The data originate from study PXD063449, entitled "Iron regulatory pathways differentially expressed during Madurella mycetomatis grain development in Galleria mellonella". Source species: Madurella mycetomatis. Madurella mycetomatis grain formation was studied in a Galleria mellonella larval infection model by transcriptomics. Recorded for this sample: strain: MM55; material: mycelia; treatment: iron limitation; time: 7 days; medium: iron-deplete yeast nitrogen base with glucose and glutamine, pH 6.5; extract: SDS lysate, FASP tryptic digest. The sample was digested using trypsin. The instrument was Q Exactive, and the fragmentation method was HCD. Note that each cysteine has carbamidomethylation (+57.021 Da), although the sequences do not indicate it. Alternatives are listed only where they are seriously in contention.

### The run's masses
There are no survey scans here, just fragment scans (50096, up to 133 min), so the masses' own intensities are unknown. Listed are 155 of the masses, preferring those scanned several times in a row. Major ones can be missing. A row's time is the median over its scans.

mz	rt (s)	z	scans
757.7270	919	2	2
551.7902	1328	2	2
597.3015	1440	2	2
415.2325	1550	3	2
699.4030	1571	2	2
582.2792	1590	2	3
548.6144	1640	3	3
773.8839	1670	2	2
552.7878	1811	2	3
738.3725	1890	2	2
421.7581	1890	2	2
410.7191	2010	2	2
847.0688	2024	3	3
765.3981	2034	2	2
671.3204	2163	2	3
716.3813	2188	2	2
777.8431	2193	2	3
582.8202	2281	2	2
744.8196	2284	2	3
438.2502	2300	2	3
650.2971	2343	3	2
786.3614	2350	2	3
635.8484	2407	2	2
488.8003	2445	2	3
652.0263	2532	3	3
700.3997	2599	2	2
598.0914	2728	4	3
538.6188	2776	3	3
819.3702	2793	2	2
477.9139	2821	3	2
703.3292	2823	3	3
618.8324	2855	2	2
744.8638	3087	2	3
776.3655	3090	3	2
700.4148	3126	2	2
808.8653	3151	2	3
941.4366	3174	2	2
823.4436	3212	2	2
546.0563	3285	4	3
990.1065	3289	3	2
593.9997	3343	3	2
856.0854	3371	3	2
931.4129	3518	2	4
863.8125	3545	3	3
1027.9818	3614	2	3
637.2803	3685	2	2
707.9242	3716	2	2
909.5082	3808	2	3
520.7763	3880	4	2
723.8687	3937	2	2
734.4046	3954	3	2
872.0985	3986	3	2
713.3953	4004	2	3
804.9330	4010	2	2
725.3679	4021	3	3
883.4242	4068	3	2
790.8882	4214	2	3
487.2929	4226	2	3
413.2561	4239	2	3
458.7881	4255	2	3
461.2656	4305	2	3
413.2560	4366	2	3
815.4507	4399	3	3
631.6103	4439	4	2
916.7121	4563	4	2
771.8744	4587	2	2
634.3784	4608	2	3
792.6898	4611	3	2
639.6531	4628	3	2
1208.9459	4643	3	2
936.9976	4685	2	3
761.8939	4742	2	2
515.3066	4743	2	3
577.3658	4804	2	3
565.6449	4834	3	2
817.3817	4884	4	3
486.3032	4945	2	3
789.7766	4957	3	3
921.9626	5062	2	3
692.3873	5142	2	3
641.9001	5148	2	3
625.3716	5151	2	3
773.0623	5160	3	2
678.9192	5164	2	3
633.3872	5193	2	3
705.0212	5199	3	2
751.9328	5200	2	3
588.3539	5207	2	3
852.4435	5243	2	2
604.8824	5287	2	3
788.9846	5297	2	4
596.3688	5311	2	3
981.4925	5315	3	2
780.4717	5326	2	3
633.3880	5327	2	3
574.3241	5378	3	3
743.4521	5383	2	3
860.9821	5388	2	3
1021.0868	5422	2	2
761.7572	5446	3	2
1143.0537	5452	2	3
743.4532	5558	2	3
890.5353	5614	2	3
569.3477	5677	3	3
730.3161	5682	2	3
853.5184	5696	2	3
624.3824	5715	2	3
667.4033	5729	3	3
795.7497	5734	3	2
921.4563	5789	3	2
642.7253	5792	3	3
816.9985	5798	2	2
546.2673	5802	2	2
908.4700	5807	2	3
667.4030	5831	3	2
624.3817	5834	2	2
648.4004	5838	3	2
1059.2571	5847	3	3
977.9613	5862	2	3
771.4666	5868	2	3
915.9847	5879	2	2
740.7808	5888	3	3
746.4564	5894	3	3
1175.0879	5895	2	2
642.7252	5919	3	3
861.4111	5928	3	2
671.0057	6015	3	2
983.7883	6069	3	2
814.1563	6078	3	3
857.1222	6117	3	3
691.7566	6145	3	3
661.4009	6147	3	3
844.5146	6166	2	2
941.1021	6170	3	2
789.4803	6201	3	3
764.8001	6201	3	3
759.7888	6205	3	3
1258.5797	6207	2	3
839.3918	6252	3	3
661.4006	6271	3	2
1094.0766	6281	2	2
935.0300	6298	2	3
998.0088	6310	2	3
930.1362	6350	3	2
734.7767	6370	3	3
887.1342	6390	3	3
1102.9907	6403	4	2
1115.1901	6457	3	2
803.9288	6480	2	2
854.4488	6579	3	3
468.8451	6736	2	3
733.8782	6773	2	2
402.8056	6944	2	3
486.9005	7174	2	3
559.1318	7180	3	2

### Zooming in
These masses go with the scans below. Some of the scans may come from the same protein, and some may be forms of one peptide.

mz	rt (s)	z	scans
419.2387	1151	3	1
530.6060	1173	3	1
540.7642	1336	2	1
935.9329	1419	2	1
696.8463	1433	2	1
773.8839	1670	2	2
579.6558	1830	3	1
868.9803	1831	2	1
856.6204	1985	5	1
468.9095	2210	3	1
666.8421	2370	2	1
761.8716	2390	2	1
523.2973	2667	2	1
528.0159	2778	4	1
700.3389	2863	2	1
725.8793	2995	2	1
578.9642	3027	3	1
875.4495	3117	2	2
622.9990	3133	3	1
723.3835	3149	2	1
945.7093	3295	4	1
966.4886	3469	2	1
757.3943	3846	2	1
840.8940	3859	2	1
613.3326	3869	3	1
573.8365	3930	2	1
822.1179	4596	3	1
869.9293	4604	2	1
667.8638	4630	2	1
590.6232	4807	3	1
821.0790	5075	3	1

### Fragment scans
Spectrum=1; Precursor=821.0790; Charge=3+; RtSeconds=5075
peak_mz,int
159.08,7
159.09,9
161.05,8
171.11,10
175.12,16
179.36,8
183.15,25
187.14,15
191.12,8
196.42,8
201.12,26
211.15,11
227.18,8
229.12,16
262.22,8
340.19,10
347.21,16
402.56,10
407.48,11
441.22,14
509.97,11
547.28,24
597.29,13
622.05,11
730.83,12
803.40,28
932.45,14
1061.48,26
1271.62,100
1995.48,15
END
Peak assignments:
y1	175.12
y3	347.21
y5	547.28
y7	803.40
y8	932.45
y9	1061.48
y11	1271.62
b2	229.12
b4-H2O	441.22
a2	201.12
internal VA	171.11
internal PL-CO	183.15
internal PL	211.15
internal PLE	340.19
internal PLEEQ	597.29
First choice: EVMVAFDSVIVPLEEQQAEATR (fairly high, 90%)

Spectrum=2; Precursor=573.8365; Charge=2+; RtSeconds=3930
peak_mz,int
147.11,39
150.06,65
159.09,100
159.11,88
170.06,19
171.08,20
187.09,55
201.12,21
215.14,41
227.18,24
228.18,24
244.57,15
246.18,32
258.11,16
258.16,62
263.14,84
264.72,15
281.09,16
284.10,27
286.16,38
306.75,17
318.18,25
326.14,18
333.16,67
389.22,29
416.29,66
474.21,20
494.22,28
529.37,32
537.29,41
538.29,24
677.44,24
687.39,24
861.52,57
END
Peak assignments:
y1	147.11
y2	246.18
y4	416.29
y5	529.37
y8	861.52
b2	286.16
a2	258.16
internal FIG	318.18
internal NAF	333.16
internal AFIG	389.22
immonium W	159.09
First choice: VWNAFIGIVK (high, 99%)

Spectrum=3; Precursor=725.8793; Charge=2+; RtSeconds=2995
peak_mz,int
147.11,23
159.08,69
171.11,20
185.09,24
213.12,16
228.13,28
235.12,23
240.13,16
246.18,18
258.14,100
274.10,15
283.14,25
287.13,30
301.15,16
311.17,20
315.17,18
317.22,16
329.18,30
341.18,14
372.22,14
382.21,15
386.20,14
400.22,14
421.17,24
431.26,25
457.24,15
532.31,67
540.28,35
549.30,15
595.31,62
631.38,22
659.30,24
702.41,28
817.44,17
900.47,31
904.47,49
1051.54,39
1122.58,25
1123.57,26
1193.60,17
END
Peak assignments:
y1	147.11
y2	246.18
y3	317.22
y4	431.26
y5	532.31
y6	631.38
y7	702.41
y8	817.44
y9	904.47
y10	1051.54
y11	1122.58
y12	1193.60
b2	159.08
b3	258.14
b4	329.18
b5	400.22
b3-H2O	240.13
b4-H2O	311.17
b5-H2O	382.21
a5	372.22
internal VA	171.11
internal GVA	228.13
internal SDA	274.10
internal TNA	287.13
internal VTN	315.17
internal AVTN	386.20
internal AFSD	421.17
First choice: TGVAAFSDAVTNAVK (high, 99%)

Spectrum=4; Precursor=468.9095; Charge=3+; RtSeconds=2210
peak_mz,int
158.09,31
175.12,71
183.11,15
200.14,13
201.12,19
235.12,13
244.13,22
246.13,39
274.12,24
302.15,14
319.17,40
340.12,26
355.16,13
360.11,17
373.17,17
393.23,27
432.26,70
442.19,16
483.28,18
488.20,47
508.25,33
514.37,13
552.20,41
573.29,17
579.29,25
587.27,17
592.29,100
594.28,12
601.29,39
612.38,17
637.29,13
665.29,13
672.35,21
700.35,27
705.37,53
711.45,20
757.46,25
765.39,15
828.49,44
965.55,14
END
Peak assignments:
y1	175.12
y3	319.17
y4	432.26
y5	592.29
y6	705.37
b2	244.13
b3	373.17
b4	488.20
b5	601.29
b6	700.35
y1-NH3	158.09
y3-NH3	302.15
b3-H2O	355.16
a5	573.29
internal LS-H2O	183.11
internal LS	201.12
internal IC-CO	246.13
internal IC	274.12
internal DED	360.11
First choice: KDEDIVICLSGR (high, 99%)

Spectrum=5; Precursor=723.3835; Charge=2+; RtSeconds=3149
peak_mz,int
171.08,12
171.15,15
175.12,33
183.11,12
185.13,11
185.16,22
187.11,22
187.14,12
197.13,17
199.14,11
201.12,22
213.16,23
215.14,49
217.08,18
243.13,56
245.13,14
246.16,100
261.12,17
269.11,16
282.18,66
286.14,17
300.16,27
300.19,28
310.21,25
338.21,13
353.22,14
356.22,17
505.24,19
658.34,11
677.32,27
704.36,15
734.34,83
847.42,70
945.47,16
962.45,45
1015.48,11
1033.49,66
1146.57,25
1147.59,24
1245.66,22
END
Peak assignments:
y1	175.12
y2	246.16
y5	505.24
y7	677.32
y8	734.34
y9	847.42
y10	962.45
y11	1033.49
y12	1146.57
b2	201.12
b3	300.19
y11-H2O	1015.48
b2-H2O	183.11
b3-H2O	282.18
internal LA	185.13
internal VL-CO	185.16
internal SV	187.11
internal VL	213.16
internal DLG	286.14
internal LAD	300.16
First choice: LSVLADLGATGSDAR (high, 99%)

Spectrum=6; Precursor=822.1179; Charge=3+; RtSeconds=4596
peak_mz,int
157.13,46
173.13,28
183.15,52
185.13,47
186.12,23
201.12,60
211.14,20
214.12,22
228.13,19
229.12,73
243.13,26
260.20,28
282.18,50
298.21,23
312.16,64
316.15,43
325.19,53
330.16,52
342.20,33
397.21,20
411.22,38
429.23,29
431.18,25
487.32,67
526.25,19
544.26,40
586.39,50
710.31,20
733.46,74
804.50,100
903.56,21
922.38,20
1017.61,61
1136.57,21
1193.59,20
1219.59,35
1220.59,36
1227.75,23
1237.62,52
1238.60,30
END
Peak assignments:
y2	260.20
y5	487.32
y6	586.39
y7	733.46
y8	804.50
y9	903.56
y10	1017.61
y12	1227.75
b2	185.13
b3	298.21
b10	1136.57
b11	1237.62
b11-H2O	1219.59
b11-NH3	1220.59
a2	157.13
internal VT-CO	173.13
internal PI-CO	183.15
internal NV-CO	186.12
internal VT	201.12
internal PI	211.14
internal NV	214.12
internal IN	228.13
internal EV	229.12
internal IE	243.13
internal EVT-H2O	312.16
internal PIN	325.19
internal EVT	330.16
internal IEV	342.20
First choice: ALIEVTNHEETPINVAFVGGLLK (high, 99%)

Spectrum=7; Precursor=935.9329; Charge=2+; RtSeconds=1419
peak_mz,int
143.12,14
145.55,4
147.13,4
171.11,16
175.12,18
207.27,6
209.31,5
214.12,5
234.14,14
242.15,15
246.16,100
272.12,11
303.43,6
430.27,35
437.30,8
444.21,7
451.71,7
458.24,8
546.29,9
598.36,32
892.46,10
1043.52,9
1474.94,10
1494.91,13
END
Peak assignments:
y2	234.14
y4	430.27
y6	598.36
b2	171.11
b3	242.15
a2	143.12
internal AAE	272.12
First choice: AVAAEEDEEAEEPAPVSK (fairly high, 90%)

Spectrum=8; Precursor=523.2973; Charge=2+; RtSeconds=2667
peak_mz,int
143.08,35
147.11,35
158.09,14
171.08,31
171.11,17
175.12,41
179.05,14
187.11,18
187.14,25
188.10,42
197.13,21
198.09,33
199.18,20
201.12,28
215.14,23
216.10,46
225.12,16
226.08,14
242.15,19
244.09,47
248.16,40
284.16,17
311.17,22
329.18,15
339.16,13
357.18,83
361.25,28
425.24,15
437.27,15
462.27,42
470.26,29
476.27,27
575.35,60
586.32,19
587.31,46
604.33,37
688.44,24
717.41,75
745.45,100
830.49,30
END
Peak assignments:
y1	147.11
y2	248.16
y3	361.25
y4	476.27
y5	604.33
y6	717.41
y7	830.49
b2	216.10
b3	329.18
y5-H2O	586.32
y5-NH3	587.31
b2-H2O	198.09
b3-H2O	311.17
b4-NH3	425.24
a2	188.10
internal IQD	357.18
internal LIQD	470.26
First choice: NTLIQDLTK (high, 99%)

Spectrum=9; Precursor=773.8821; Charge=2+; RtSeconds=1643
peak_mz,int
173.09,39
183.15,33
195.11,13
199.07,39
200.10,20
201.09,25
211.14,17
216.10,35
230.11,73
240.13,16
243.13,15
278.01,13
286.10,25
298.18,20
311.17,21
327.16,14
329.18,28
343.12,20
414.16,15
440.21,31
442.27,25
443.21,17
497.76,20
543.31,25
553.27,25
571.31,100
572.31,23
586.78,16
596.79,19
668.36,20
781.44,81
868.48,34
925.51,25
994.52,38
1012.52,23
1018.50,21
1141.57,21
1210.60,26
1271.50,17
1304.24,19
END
Peak assignments:
b3	329.18
b4	442.27
b5	571.31
b6	668.36
b7	781.44
b8	868.48
b9	925.51
b10	1012.52
b11	1141.57
y2-H2O	173.09
y3-H2O	230.11
b3-H2O	311.17
b10-H2O	994.52
b10-H2O++	497.76
b12-H2O	1210.60
a5	543.31
internal PL-CO	183.15
internal AGA	200.10
internal AE	201.09
internal PL	211.14
internal SAG	216.10
internal EI	243.13
internal PLS	298.18
internal AEIE	443.21
First choice: KAEIEPLSGSESAGAT (high, 99%)

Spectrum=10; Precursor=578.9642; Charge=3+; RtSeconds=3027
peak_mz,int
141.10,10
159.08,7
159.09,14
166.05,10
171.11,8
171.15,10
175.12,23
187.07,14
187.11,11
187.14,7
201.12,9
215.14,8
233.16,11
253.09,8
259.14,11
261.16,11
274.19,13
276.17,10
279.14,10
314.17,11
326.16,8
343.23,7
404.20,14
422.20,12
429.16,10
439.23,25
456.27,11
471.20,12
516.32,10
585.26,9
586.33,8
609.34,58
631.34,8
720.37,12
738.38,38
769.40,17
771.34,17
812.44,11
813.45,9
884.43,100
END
Peak assignments:
y1	175.12
y2	276.17
y3	439.23
y5	609.34
y6	738.38
b3	456.27
b6	769.40
b7	884.43
y2-NH3	259.14
y3-NH3	422.20
y6-H2O	720.37
internal EG-CO	159.08
internal GI	171.11
internal EG	187.07
internal PTDD	429.16
immonium W	159.09
First choice: IWRPTDDIEGIYTR (high, 99%)

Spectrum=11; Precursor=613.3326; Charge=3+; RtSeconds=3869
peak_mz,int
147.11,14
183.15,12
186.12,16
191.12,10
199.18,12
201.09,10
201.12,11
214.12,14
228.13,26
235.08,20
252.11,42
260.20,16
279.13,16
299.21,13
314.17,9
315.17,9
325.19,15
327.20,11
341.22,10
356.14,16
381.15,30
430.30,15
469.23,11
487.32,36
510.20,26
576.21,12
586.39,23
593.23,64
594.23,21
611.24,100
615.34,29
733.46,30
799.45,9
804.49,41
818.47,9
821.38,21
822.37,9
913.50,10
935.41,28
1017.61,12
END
Compared with scan 6, this peptide measures about 626.36 Da lighter. Recurring here: that scan's y2, y5, y6, y7, y8 and y10.
Peak assignments:
y1	147.11
y2	260.20
y4	430.30
y5	487.32
y6	586.39
y7	733.46
y8	804.49
y10	1017.61
b2	252.11
b3	381.15
b4	510.20
b5	611.24
b7	821.38
b8	935.41
b2-NH3	235.08
b5-H2O	593.23
internal NV-CO	186.12
internal NV	214.12
internal IN	228.13
internal PIN	325.19
internal INV	327.20
internal GGLL	341.22
First choice: NHEETPINVAFVGGLLK (high, 99%)

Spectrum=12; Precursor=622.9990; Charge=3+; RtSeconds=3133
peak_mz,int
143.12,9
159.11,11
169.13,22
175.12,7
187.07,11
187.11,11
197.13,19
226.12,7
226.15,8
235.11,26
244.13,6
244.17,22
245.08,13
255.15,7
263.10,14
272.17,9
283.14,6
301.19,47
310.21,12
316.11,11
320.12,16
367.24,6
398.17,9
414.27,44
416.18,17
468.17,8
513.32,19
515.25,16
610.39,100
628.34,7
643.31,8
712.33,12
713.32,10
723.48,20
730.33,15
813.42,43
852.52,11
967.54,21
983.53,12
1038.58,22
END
Peak assignments:
y2	244.17
y3	301.19
y4	414.27
y6	610.39
y7	723.48
y8	852.52
y9	967.54
y10	1038.58
b4	416.18
b5	515.25
b6	643.31
b7	730.33
y2-H2O	226.15
b3-H2O	283.14
b4-H2O	398.17
b7-H2O	712.33
b7-NH3	713.32
internal SV-CO	159.11
internal PV-CO	169.13
internal AD	187.07
internal SV	187.11
internal PV	197.13
internal DK	244.13
internal DE	245.08
internal LPV	310.21
internal ADE	316.11
internal PVLG	367.24
First choice: GDKDVQSVADELPVLGPK (high, 99%)

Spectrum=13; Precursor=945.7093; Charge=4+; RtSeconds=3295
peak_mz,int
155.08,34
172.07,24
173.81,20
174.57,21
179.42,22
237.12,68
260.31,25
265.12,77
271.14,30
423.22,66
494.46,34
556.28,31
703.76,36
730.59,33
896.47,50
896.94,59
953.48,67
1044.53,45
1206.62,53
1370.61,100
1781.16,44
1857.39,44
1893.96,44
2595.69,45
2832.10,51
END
Peak assignments:
y7	896.47
y8	953.48
y11	1206.62
b2	265.12
y18-H2O	1893.96
a2	237.12
First choice: TYILQNEHGQIDETHSVSAGLDYPGVGPELSHWK as its M+2 isotope (low, 55%)

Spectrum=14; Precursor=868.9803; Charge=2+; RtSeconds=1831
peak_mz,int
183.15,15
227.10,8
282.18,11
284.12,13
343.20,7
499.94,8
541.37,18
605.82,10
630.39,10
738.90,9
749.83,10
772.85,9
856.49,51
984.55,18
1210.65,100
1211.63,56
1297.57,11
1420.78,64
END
Peak assignments:
y6	630.39
y8	856.49
y10	984.55
y12	1210.65
y12++	605.82
y14	1420.78
internal PE	227.10
internal PEG	284.12
First choice: STKPLPEGAPESAAIIR (fairly high, 90%)

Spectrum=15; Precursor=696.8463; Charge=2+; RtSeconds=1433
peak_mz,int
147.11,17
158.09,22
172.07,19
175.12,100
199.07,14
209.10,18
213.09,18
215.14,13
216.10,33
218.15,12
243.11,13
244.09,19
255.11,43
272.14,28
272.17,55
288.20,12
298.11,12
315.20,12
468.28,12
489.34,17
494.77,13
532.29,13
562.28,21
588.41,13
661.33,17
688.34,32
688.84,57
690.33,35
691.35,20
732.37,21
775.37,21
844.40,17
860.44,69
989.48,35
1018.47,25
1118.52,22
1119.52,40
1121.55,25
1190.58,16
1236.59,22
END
Peak assignments:
y1	175.12
y6	732.37
y9	1121.55
y10	1236.59
b2	272.14
b4	532.29
b5	661.33
b6	775.37
b8	1018.47
b9	1119.52
y1-NH3	158.09
b2-NH3	255.11
precursor-NH3++	688.34
First choice: RDFLENNETVR (high, 99%)

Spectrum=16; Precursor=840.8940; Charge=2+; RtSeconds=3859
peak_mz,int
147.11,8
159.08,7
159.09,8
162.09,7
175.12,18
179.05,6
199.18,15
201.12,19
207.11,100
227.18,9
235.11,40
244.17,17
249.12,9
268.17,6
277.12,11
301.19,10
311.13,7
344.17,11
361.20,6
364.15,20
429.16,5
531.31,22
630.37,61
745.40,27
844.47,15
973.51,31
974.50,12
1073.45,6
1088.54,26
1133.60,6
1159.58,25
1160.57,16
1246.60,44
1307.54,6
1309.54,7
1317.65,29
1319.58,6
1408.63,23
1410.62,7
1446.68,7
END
Peak assignments:
y1	175.12
y2	361.20
y4	531.31
y5	630.37
y6	745.40
y7	844.47
y8	973.51
y9	1088.54
y10	1159.58
y11	1246.60
y12	1317.65
y13	1446.68
b2	235.11
b3	364.15
y2-NH3	344.17
a2	207.11
internal AS	159.08
internal FE-CO	249.12
internal FE	277.12
immonium W	159.09
First choice: SFEASADEVDVGLWR (high, 99%)

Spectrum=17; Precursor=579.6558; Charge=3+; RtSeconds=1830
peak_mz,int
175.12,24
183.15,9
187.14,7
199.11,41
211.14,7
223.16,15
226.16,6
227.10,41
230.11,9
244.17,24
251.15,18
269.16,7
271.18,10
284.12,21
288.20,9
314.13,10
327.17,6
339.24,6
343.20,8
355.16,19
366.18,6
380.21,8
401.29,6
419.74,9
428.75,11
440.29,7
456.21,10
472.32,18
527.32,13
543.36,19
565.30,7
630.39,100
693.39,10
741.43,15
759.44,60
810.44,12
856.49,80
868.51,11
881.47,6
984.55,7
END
Same neutral mass as scan 14, at another charge and at about the same time. Shared peaks include scan 14's y6, y8 and y10.
Peak assignments:
y1	175.12
y2	288.20
y3	401.29
y4	472.32
y5	543.36
y6	630.39
y7	759.44
y8	856.49
y8++	428.75
y10	984.55
b5	527.32
b8	810.44
b9	881.47
y2-NH3	271.18
y7-H2O	741.43
y8-H2O++	419.74
b4-NH3++	199.11
internal PL-CO	183.15
internal PL	211.14
internal KP	226.16
internal PE	227.10
internal SAA	230.11
internal PEG	284.12
internal PES	314.13
internal KPL	339.24
internal SAAI	343.20
internal PEGA	355.16
internal TKPL	440.29
internal PESAA	456.21
internal PLPEGA	565.30
First choice: STKPLPEGAPESAAIIR (high, 99%)

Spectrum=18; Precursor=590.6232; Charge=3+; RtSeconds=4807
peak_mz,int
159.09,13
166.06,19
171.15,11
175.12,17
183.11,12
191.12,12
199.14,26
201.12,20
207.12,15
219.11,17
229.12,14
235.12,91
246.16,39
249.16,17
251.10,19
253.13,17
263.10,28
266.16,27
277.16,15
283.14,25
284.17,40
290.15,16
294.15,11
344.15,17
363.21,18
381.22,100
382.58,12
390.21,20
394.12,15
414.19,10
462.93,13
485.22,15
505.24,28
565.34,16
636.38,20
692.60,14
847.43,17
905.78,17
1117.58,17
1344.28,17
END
Peak assignments:
y2	284.17
y3	381.22
y3++	191.12
y5	565.34
y6	636.38
b2	229.12
b3	344.15
y2-H2O	266.16
y3-H2O	363.21
a2	201.12
internal AFA	290.15
internal DDY	394.12
First choice: IDDYFDFAFAALPHK (fairly high, 90%)

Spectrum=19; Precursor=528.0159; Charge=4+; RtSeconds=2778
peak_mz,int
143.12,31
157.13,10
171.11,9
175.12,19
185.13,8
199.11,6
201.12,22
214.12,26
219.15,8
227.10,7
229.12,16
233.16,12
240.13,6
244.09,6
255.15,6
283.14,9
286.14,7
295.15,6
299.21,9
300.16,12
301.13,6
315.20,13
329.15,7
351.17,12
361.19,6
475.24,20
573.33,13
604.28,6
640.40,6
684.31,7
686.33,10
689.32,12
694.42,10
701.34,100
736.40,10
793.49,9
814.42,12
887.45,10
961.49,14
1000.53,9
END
Peak assignments:
y1	175.12
y3	475.24
y4	604.28
y5	701.34
y5++	351.17
y6	814.42
y7	961.49
b6	689.32
y2-NH3	295.15
y5-NH3	684.31
b3-NH3	300.16
internal PE-CO	199.11
internal VGG	214.12
internal PE	227.10
internal DQ	244.09
internal YH	301.13
internal FVGG	361.19
First choice: STKDQEFVGGVFLPEYHR (fairly high, 90%)

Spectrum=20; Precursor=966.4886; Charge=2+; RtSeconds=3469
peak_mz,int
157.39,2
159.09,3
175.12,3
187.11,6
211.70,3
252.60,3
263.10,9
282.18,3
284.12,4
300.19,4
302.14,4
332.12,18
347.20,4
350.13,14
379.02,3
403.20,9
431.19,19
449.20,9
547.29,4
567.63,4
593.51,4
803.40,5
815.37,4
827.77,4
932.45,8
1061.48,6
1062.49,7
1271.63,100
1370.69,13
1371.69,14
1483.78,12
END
Compared with scan 1, this peptide measures about 529.25 Da lighter. Recurring here: scan 1's y1, y3, y5, y7, y8, y9 and y11.
Peak assignments:
y1	175.12
y3	347.20
y5	547.29
y7	803.40
y8	932.45
y9	1061.48
y11	1271.63
y12	1370.69
y13	1483.78
b2	263.10
b3	350.13
b4	449.20
b3-H2O	332.12
b4-H2O	431.19
internal SV	187.11
internal SVI-H2O	282.18
internal DSV-H2O	284.12
internal SVI	300.19
internal DSV	302.14
y9 13C	1062.49
y12 13C	1371.69
First choice: FDSVIVPLEEQQAEATR (high, 99%)

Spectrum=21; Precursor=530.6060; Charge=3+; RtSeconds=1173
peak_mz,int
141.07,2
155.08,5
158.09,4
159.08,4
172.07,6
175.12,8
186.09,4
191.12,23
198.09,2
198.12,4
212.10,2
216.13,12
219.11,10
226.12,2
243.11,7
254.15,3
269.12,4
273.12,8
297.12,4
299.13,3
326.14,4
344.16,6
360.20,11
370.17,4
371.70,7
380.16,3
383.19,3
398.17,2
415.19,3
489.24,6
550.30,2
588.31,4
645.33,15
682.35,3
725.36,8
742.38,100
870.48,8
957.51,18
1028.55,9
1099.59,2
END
Peak assignments:
y1	175.12
y3	360.20
y4	489.24
y5	588.31
y6	645.33
y7	742.38
y7++	371.70
y8	870.48
y9	957.51
y10	1028.55
y11	1099.59
y11++	550.30
b2	219.11
y1-NH3	158.09
y7-NH3	725.36
a2	191.12
internal TG-H2O	141.07
internal PG	155.08
internal TG	159.08
internal GN	172.07
internal NA	186.09
internal SK-H2O	198.12
internal SK	216.13
internal GNA	243.11
internal PGV	254.15
internal TGN	273.12
internal ATGN	344.16
internal PGVE	383.19
First choice: FATGNAASKPGVEGQR (high, 99%)

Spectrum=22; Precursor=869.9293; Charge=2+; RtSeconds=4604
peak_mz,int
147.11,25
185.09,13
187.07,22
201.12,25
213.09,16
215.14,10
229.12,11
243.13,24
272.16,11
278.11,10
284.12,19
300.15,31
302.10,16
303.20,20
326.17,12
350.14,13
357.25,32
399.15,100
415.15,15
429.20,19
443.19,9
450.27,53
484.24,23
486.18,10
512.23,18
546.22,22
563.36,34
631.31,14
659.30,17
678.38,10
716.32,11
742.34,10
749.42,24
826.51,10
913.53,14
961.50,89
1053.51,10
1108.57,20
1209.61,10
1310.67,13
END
Peak assignments:
y1	147.11
y3	303.20
y4	450.27
y5	563.36
y6	678.38
y7	749.42
y9	961.50
y10	1108.57
y11	1209.61
y12	1310.67
b2	187.07
b3	300.15
b4	429.20
b5-H2O	512.23
a3	272.16
internal PD-CO	185.09
internal DI-CO	201.12
internal PD	213.09
internal IE-CO	215.14
internal DI	229.12
internal IE	243.13
internal PDA	284.12
internal DAD	302.10
internal PDAD	399.15
internal PDADIF	659.30
First choice: ADIETTFPDADIFGVK (high, 99%)
Probably co-isolated: GEYVDM[Oxidation]ISAGILDPLK (2+, m/z 868.94): b3 350.14, y3 357.25, y8 826.51, y9 913.53

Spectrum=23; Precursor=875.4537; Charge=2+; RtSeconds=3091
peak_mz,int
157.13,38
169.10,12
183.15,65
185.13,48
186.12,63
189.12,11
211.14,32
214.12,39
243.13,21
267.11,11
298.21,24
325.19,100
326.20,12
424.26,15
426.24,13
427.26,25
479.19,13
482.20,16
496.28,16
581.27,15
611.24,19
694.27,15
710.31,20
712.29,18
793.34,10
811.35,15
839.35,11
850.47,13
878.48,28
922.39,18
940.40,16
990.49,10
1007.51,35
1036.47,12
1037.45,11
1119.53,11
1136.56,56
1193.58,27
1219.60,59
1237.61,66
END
Compared with scan 6, this peptide measures about 714.44 Da lighter. The peaks in common include that scan's b2, b3, b10 and b11. Moved by the same mass: scan 6's y9 to 189.12 (y2 here).
Peak assignments:
y2	189.12
b2	185.13
b3	298.21
b4	427.26
b8	878.48
b9	1007.51
b10	1136.56
b11	1237.61
y5-NH3	496.28
b9-NH3	990.49
b10-NH3	1119.53
b11-H2O	1219.60
a2	157.13
internal PI-CO	183.15
internal NV-CO	186.12
internal PI	211.14
internal NV	214.12
internal IE	243.13
internal HE	267.11
internal PIN	325.19
internal PINV	424.26
internal TPIN	426.24
internal TNHE	482.20
First choice: ALIEVTNHEETPINVA (high, 99%)

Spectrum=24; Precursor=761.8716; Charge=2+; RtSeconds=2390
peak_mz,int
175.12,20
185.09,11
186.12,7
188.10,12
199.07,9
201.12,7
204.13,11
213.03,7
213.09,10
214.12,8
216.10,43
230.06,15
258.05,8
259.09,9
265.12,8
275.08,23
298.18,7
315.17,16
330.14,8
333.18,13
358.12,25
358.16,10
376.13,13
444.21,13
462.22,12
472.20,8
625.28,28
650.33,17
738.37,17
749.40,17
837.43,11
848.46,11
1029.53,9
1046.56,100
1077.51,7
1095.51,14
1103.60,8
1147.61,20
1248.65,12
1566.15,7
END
Peak assignments:
y1	175.12
y5	650.33
y6	749.40
y7	848.46
y9	1046.56
y10	1147.61
y11	1248.65
b2	275.08
b3	376.13
b2-NH3	258.05
b3-H2O	358.12
internal NT-CO	188.10
internal TV	201.12
internal NT	216.10
internal PTV	298.18
First choice: CNTTPTVVAQFER (high, 99%)

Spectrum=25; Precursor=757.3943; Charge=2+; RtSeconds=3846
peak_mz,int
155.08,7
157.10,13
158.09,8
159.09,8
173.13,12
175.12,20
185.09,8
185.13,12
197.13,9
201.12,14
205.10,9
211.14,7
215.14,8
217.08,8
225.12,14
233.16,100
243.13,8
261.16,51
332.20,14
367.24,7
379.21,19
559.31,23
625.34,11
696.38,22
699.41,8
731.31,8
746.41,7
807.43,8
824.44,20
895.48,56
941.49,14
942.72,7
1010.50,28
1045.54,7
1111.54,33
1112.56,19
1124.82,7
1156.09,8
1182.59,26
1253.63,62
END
Peak assignments:
y1	175.12
y3	379.21
y5	625.34
y6	696.38
y7	824.44
y8	895.48
y9	1010.50
y10	1111.54
y11	1182.59
y12	1253.63
b2	261.16
b3	332.20
y1-NH3	158.09
a2	233.16
internal VG	157.10
internal IA	185.13
internal TD	217.08
First choice: FIAATDAQAFVGFR (high, 99%)

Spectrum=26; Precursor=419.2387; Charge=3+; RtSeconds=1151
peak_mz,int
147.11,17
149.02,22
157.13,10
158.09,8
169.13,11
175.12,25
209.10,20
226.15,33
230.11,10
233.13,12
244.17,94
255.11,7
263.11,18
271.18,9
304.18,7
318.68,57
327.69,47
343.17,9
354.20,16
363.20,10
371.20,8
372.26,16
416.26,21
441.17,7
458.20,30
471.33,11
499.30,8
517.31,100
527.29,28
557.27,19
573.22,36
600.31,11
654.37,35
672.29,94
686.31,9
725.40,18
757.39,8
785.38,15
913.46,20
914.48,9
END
Peak assignments:
y1	147.11
y2	244.17
y3	372.26
y4	471.33
b3	371.20
b5	557.27
b6	672.29
b7	785.38
y2-H2O	226.15
internal DRA	343.17
internal DRAD	458.20
First choice: VDRADDIVKPK (high, 99%)

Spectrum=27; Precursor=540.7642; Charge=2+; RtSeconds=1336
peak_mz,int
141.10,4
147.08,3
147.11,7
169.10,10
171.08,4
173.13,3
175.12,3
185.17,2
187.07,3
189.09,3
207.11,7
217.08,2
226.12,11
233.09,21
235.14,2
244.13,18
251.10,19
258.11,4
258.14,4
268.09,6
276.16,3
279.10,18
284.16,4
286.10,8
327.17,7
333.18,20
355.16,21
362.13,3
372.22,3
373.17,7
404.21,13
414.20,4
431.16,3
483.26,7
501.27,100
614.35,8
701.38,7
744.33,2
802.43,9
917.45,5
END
Peak assignments:
y1	147.11
y2	276.16
y3	333.18
y4	404.21
y5	501.27
y6	614.35
y7	701.38
y8	802.43
y9	917.45
b2	279.10
y2-H2O	258.14
y5-H2O	483.26
b3-H2O	362.13
a2	251.10
internal PA-CO	141.10
internal PA	169.10
internal TS-H2O	171.08
internal GE	187.07
internal TS	189.09
internal DT	217.08
internal PAG	226.12
internal AGE	258.11
internal PAGE	355.16
First choice: YDTSIPAGEK (high, 99%)

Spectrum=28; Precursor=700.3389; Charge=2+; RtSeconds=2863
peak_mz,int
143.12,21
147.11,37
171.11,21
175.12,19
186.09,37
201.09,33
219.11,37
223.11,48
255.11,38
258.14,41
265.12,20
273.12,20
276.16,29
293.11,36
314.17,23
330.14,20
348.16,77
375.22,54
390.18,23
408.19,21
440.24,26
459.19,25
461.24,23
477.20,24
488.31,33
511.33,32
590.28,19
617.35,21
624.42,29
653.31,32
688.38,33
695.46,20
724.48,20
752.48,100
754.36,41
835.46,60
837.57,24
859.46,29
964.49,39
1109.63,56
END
Peak assignments:
y1	147.11
y2	276.16
y3	375.22
y4	488.31
y5	617.35
y6	688.38
y7	835.46
y8	964.49
b3	186.09
b4	273.12
y2-H2O	258.14
b4-H2O	255.11
internal AEI	314.17
internal EFA-H2O	330.14
internal EFA	348.16
internal FAEI	461.24
internal EFAE	477.20
First choice: AGGSYEFAEIVEK (high, 99%)

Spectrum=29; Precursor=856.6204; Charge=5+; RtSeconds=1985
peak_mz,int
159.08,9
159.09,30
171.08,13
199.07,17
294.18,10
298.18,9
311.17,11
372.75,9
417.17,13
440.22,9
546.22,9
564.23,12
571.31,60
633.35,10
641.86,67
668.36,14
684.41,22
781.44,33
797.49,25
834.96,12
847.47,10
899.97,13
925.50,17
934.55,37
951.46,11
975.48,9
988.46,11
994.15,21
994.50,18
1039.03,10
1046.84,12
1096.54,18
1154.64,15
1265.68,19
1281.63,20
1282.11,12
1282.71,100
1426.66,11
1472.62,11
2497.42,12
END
Peak assignments:
y6	684.41
y7	797.49
y8	934.55
y11	1282.71
y11++	641.86
y14++	834.96
y22++	1281.63
b5	571.31
b6	668.36
b7	781.44
b9	925.50
y11-NH3	1265.68
y11-NH3++	633.35
b3-H2O	311.17
internal PLS	298.18
immonium W	159.09
First choice: KAEIEPLSGSESAGATSTGADKDYDESWIPNHHINRPVAK as its M+1 isotope (fairly high, 90%)

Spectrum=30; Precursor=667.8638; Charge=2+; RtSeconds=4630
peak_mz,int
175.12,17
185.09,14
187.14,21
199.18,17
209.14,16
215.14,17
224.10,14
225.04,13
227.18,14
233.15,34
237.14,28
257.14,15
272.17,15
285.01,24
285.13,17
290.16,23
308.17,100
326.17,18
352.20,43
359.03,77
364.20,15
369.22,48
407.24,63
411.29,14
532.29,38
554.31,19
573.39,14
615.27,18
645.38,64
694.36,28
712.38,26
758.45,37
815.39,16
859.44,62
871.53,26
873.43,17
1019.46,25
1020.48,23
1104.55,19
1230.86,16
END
Peak assignments:
y1	175.12
y2	272.17
y3	369.22
b2	215.14
b3	352.20
a2	187.14
First choice: TLHVFVPDGPPR (very low, 25%)

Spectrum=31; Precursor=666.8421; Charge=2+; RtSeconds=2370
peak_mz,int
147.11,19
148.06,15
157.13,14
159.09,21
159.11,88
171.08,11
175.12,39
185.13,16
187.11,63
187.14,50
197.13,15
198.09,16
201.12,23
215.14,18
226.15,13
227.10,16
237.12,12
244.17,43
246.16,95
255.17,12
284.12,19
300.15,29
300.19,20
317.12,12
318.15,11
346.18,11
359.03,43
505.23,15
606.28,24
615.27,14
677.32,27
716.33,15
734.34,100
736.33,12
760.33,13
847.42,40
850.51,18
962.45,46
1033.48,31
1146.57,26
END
Relative to scan 5, the neutral mass is about 113.08 Da lighter. Recurring here: that scan's y2, y5, y7, y8, y9, y10, y11 and y12. Moved by the same mass: scan 5's b3 to 187.11 (b2 here).
Peak assignments:
y1	175.12
y2	246.16
y5	505.23
y6	606.28
y7	677.32
y8	734.34
y9	847.42
y10	962.45
y11	1033.48
y12	1146.57
b2	187.11
b3	300.19
y8-H2O	716.33
a2	159.11
internal LA-CO	157.13
internal LA	185.13
internal LAD	300.15
First choice: SVLADLGATGSDAR (high, 99%)

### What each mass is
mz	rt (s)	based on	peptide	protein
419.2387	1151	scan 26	VDRADDIVKPK	Multiprotein-bridging factor 1 (A0A175W0I0)
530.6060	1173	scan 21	FATGNAASKPGVEGQR	Multiprotein-bridging factor 1 (A0A175W0I0)
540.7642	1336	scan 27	YDTSIPAGEK	Increased recombination centers protein 22 (A0A175W5L0)
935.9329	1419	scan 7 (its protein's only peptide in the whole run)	AVAAEEDEEAEEPAPVSK	DNA ligase (A0A175WGB2) (rests on one peptide)
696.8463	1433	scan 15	RDFLENNETVR	SEY1
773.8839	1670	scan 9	KAEIEPLSGSESAGAT	Increased recombination centers protein 22 (A0A175W5L0)
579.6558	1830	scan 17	STKPLPEGAPESAAIIR	Increased recombination centers protein 22 (A0A175W5L0)
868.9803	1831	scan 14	STKPLPEGAPESAAIIR	Increased recombination centers protein 22 (A0A175W5L0)
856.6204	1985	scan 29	KAEIEPLSGSESAGATSTGADKDYDESWIPNHHINRPVAK as its M+1 isotope	Increased recombination centers protein 22 (A0A175W5L0)
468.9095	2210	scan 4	KDEDIVICLSGR	Tryptophan synthase (A0A175WEK8)
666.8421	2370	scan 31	SVLADLGATGSDAR	SEY1
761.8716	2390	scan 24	CNTTPTVVAQFER	Multiprotein-bridging factor 1 (A0A175W0I0)
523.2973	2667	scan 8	NTLIQDLTK	SEY1
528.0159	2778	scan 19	STKDQEFVGGVFLPEYHR	SEY1
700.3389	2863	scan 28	AGGSYEFAEIVEK	SEY1
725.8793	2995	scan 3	TGVAAFSDAVTNAVK	SEY1
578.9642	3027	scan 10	IWRPTDDIEGIYTR	SEY1
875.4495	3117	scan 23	ALIEVTNHEETPINVA	Increased recombination centers protein 22 (A0A175W5L0)
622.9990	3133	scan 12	GDKDVQSVADELPVLGPK	Tryptophan synthase (A0A175WEK8)
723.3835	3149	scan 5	LSVLADLGATGSDAR	SEY1
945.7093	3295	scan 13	TYILQNEHGQIDETHSVSAGLDYPGVGPELSHWK as its M+2 isotope (uncertain)	Tryptophan synthase (A0A175WEK8), if the peptide is right
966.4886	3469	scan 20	FDSVIVPLEEQQAEATR	SEY1
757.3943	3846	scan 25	FIAATDAQAFVGFR	Tryptophan synthase (A0A175WEK8)
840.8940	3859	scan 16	SFEASADEVDVGLWR	SEY1
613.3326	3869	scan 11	NHEETPINVAFVGGLLK	Increased recombination centers protein 22 (A0A175W5L0)
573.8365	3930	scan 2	VWNAFIGIVK	SEY1
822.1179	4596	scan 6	ALIEVTNHEETPINVAFVGGLLK	Increased recombination centers protein 22 (A0A175W5L0)
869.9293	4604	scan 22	ADIETTFPDADIFGVK	Increased recombination centers protein 22 (A0A175W5L0)
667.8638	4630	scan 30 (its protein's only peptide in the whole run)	TLHVFVPDGPPR (only a guess)	Uncharacterized protein (A0A175W583), if the peptide is right (rests on one peptide)
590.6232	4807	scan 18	IDDYFDFAFAALPHK	SEY1
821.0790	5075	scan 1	EVMVAFDSVIVPLEEQQAEATR	SEY1

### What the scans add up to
- Scans 1, 2, 3, 5, 8, 10, 15, 16, 18, 19, 20, 28 and 31: 13 peptides of Protein SEY1 (SEY1, A0A175WD05). These scans cover residues 204-212, 228-242, 266-283, 327-348, 352-366, 414-428, 433-445, 546-555, 567-581, 625-638 and 806-816 of its 852 residues.
- Scans 4, 12 and 25: 3 peptides of Tryptophan synthase (MMYC01_201507, A0A175WEK8). These scans cover residues 633-646 and 676-705 of its 712 residues. Scan 13 may belong here too.
- Scans 6, 9, 11, 14, 17, 22, 23, 27 and 29: 8 peptides of Increased recombination centers protein 22 (MMYC01_204435, A0A175W5L0). These scans cover residues 42-57, 66-105, 112-121 and 220-259 of its 270 residues.
- Scans 21, 24 and 26: 3 peptides of Multiprotein-bridging factor 1 (MMYC01_208084, A0A175W0I0). These scans cover residues 49-64, 68-78 and 109-121 of its 158 residues.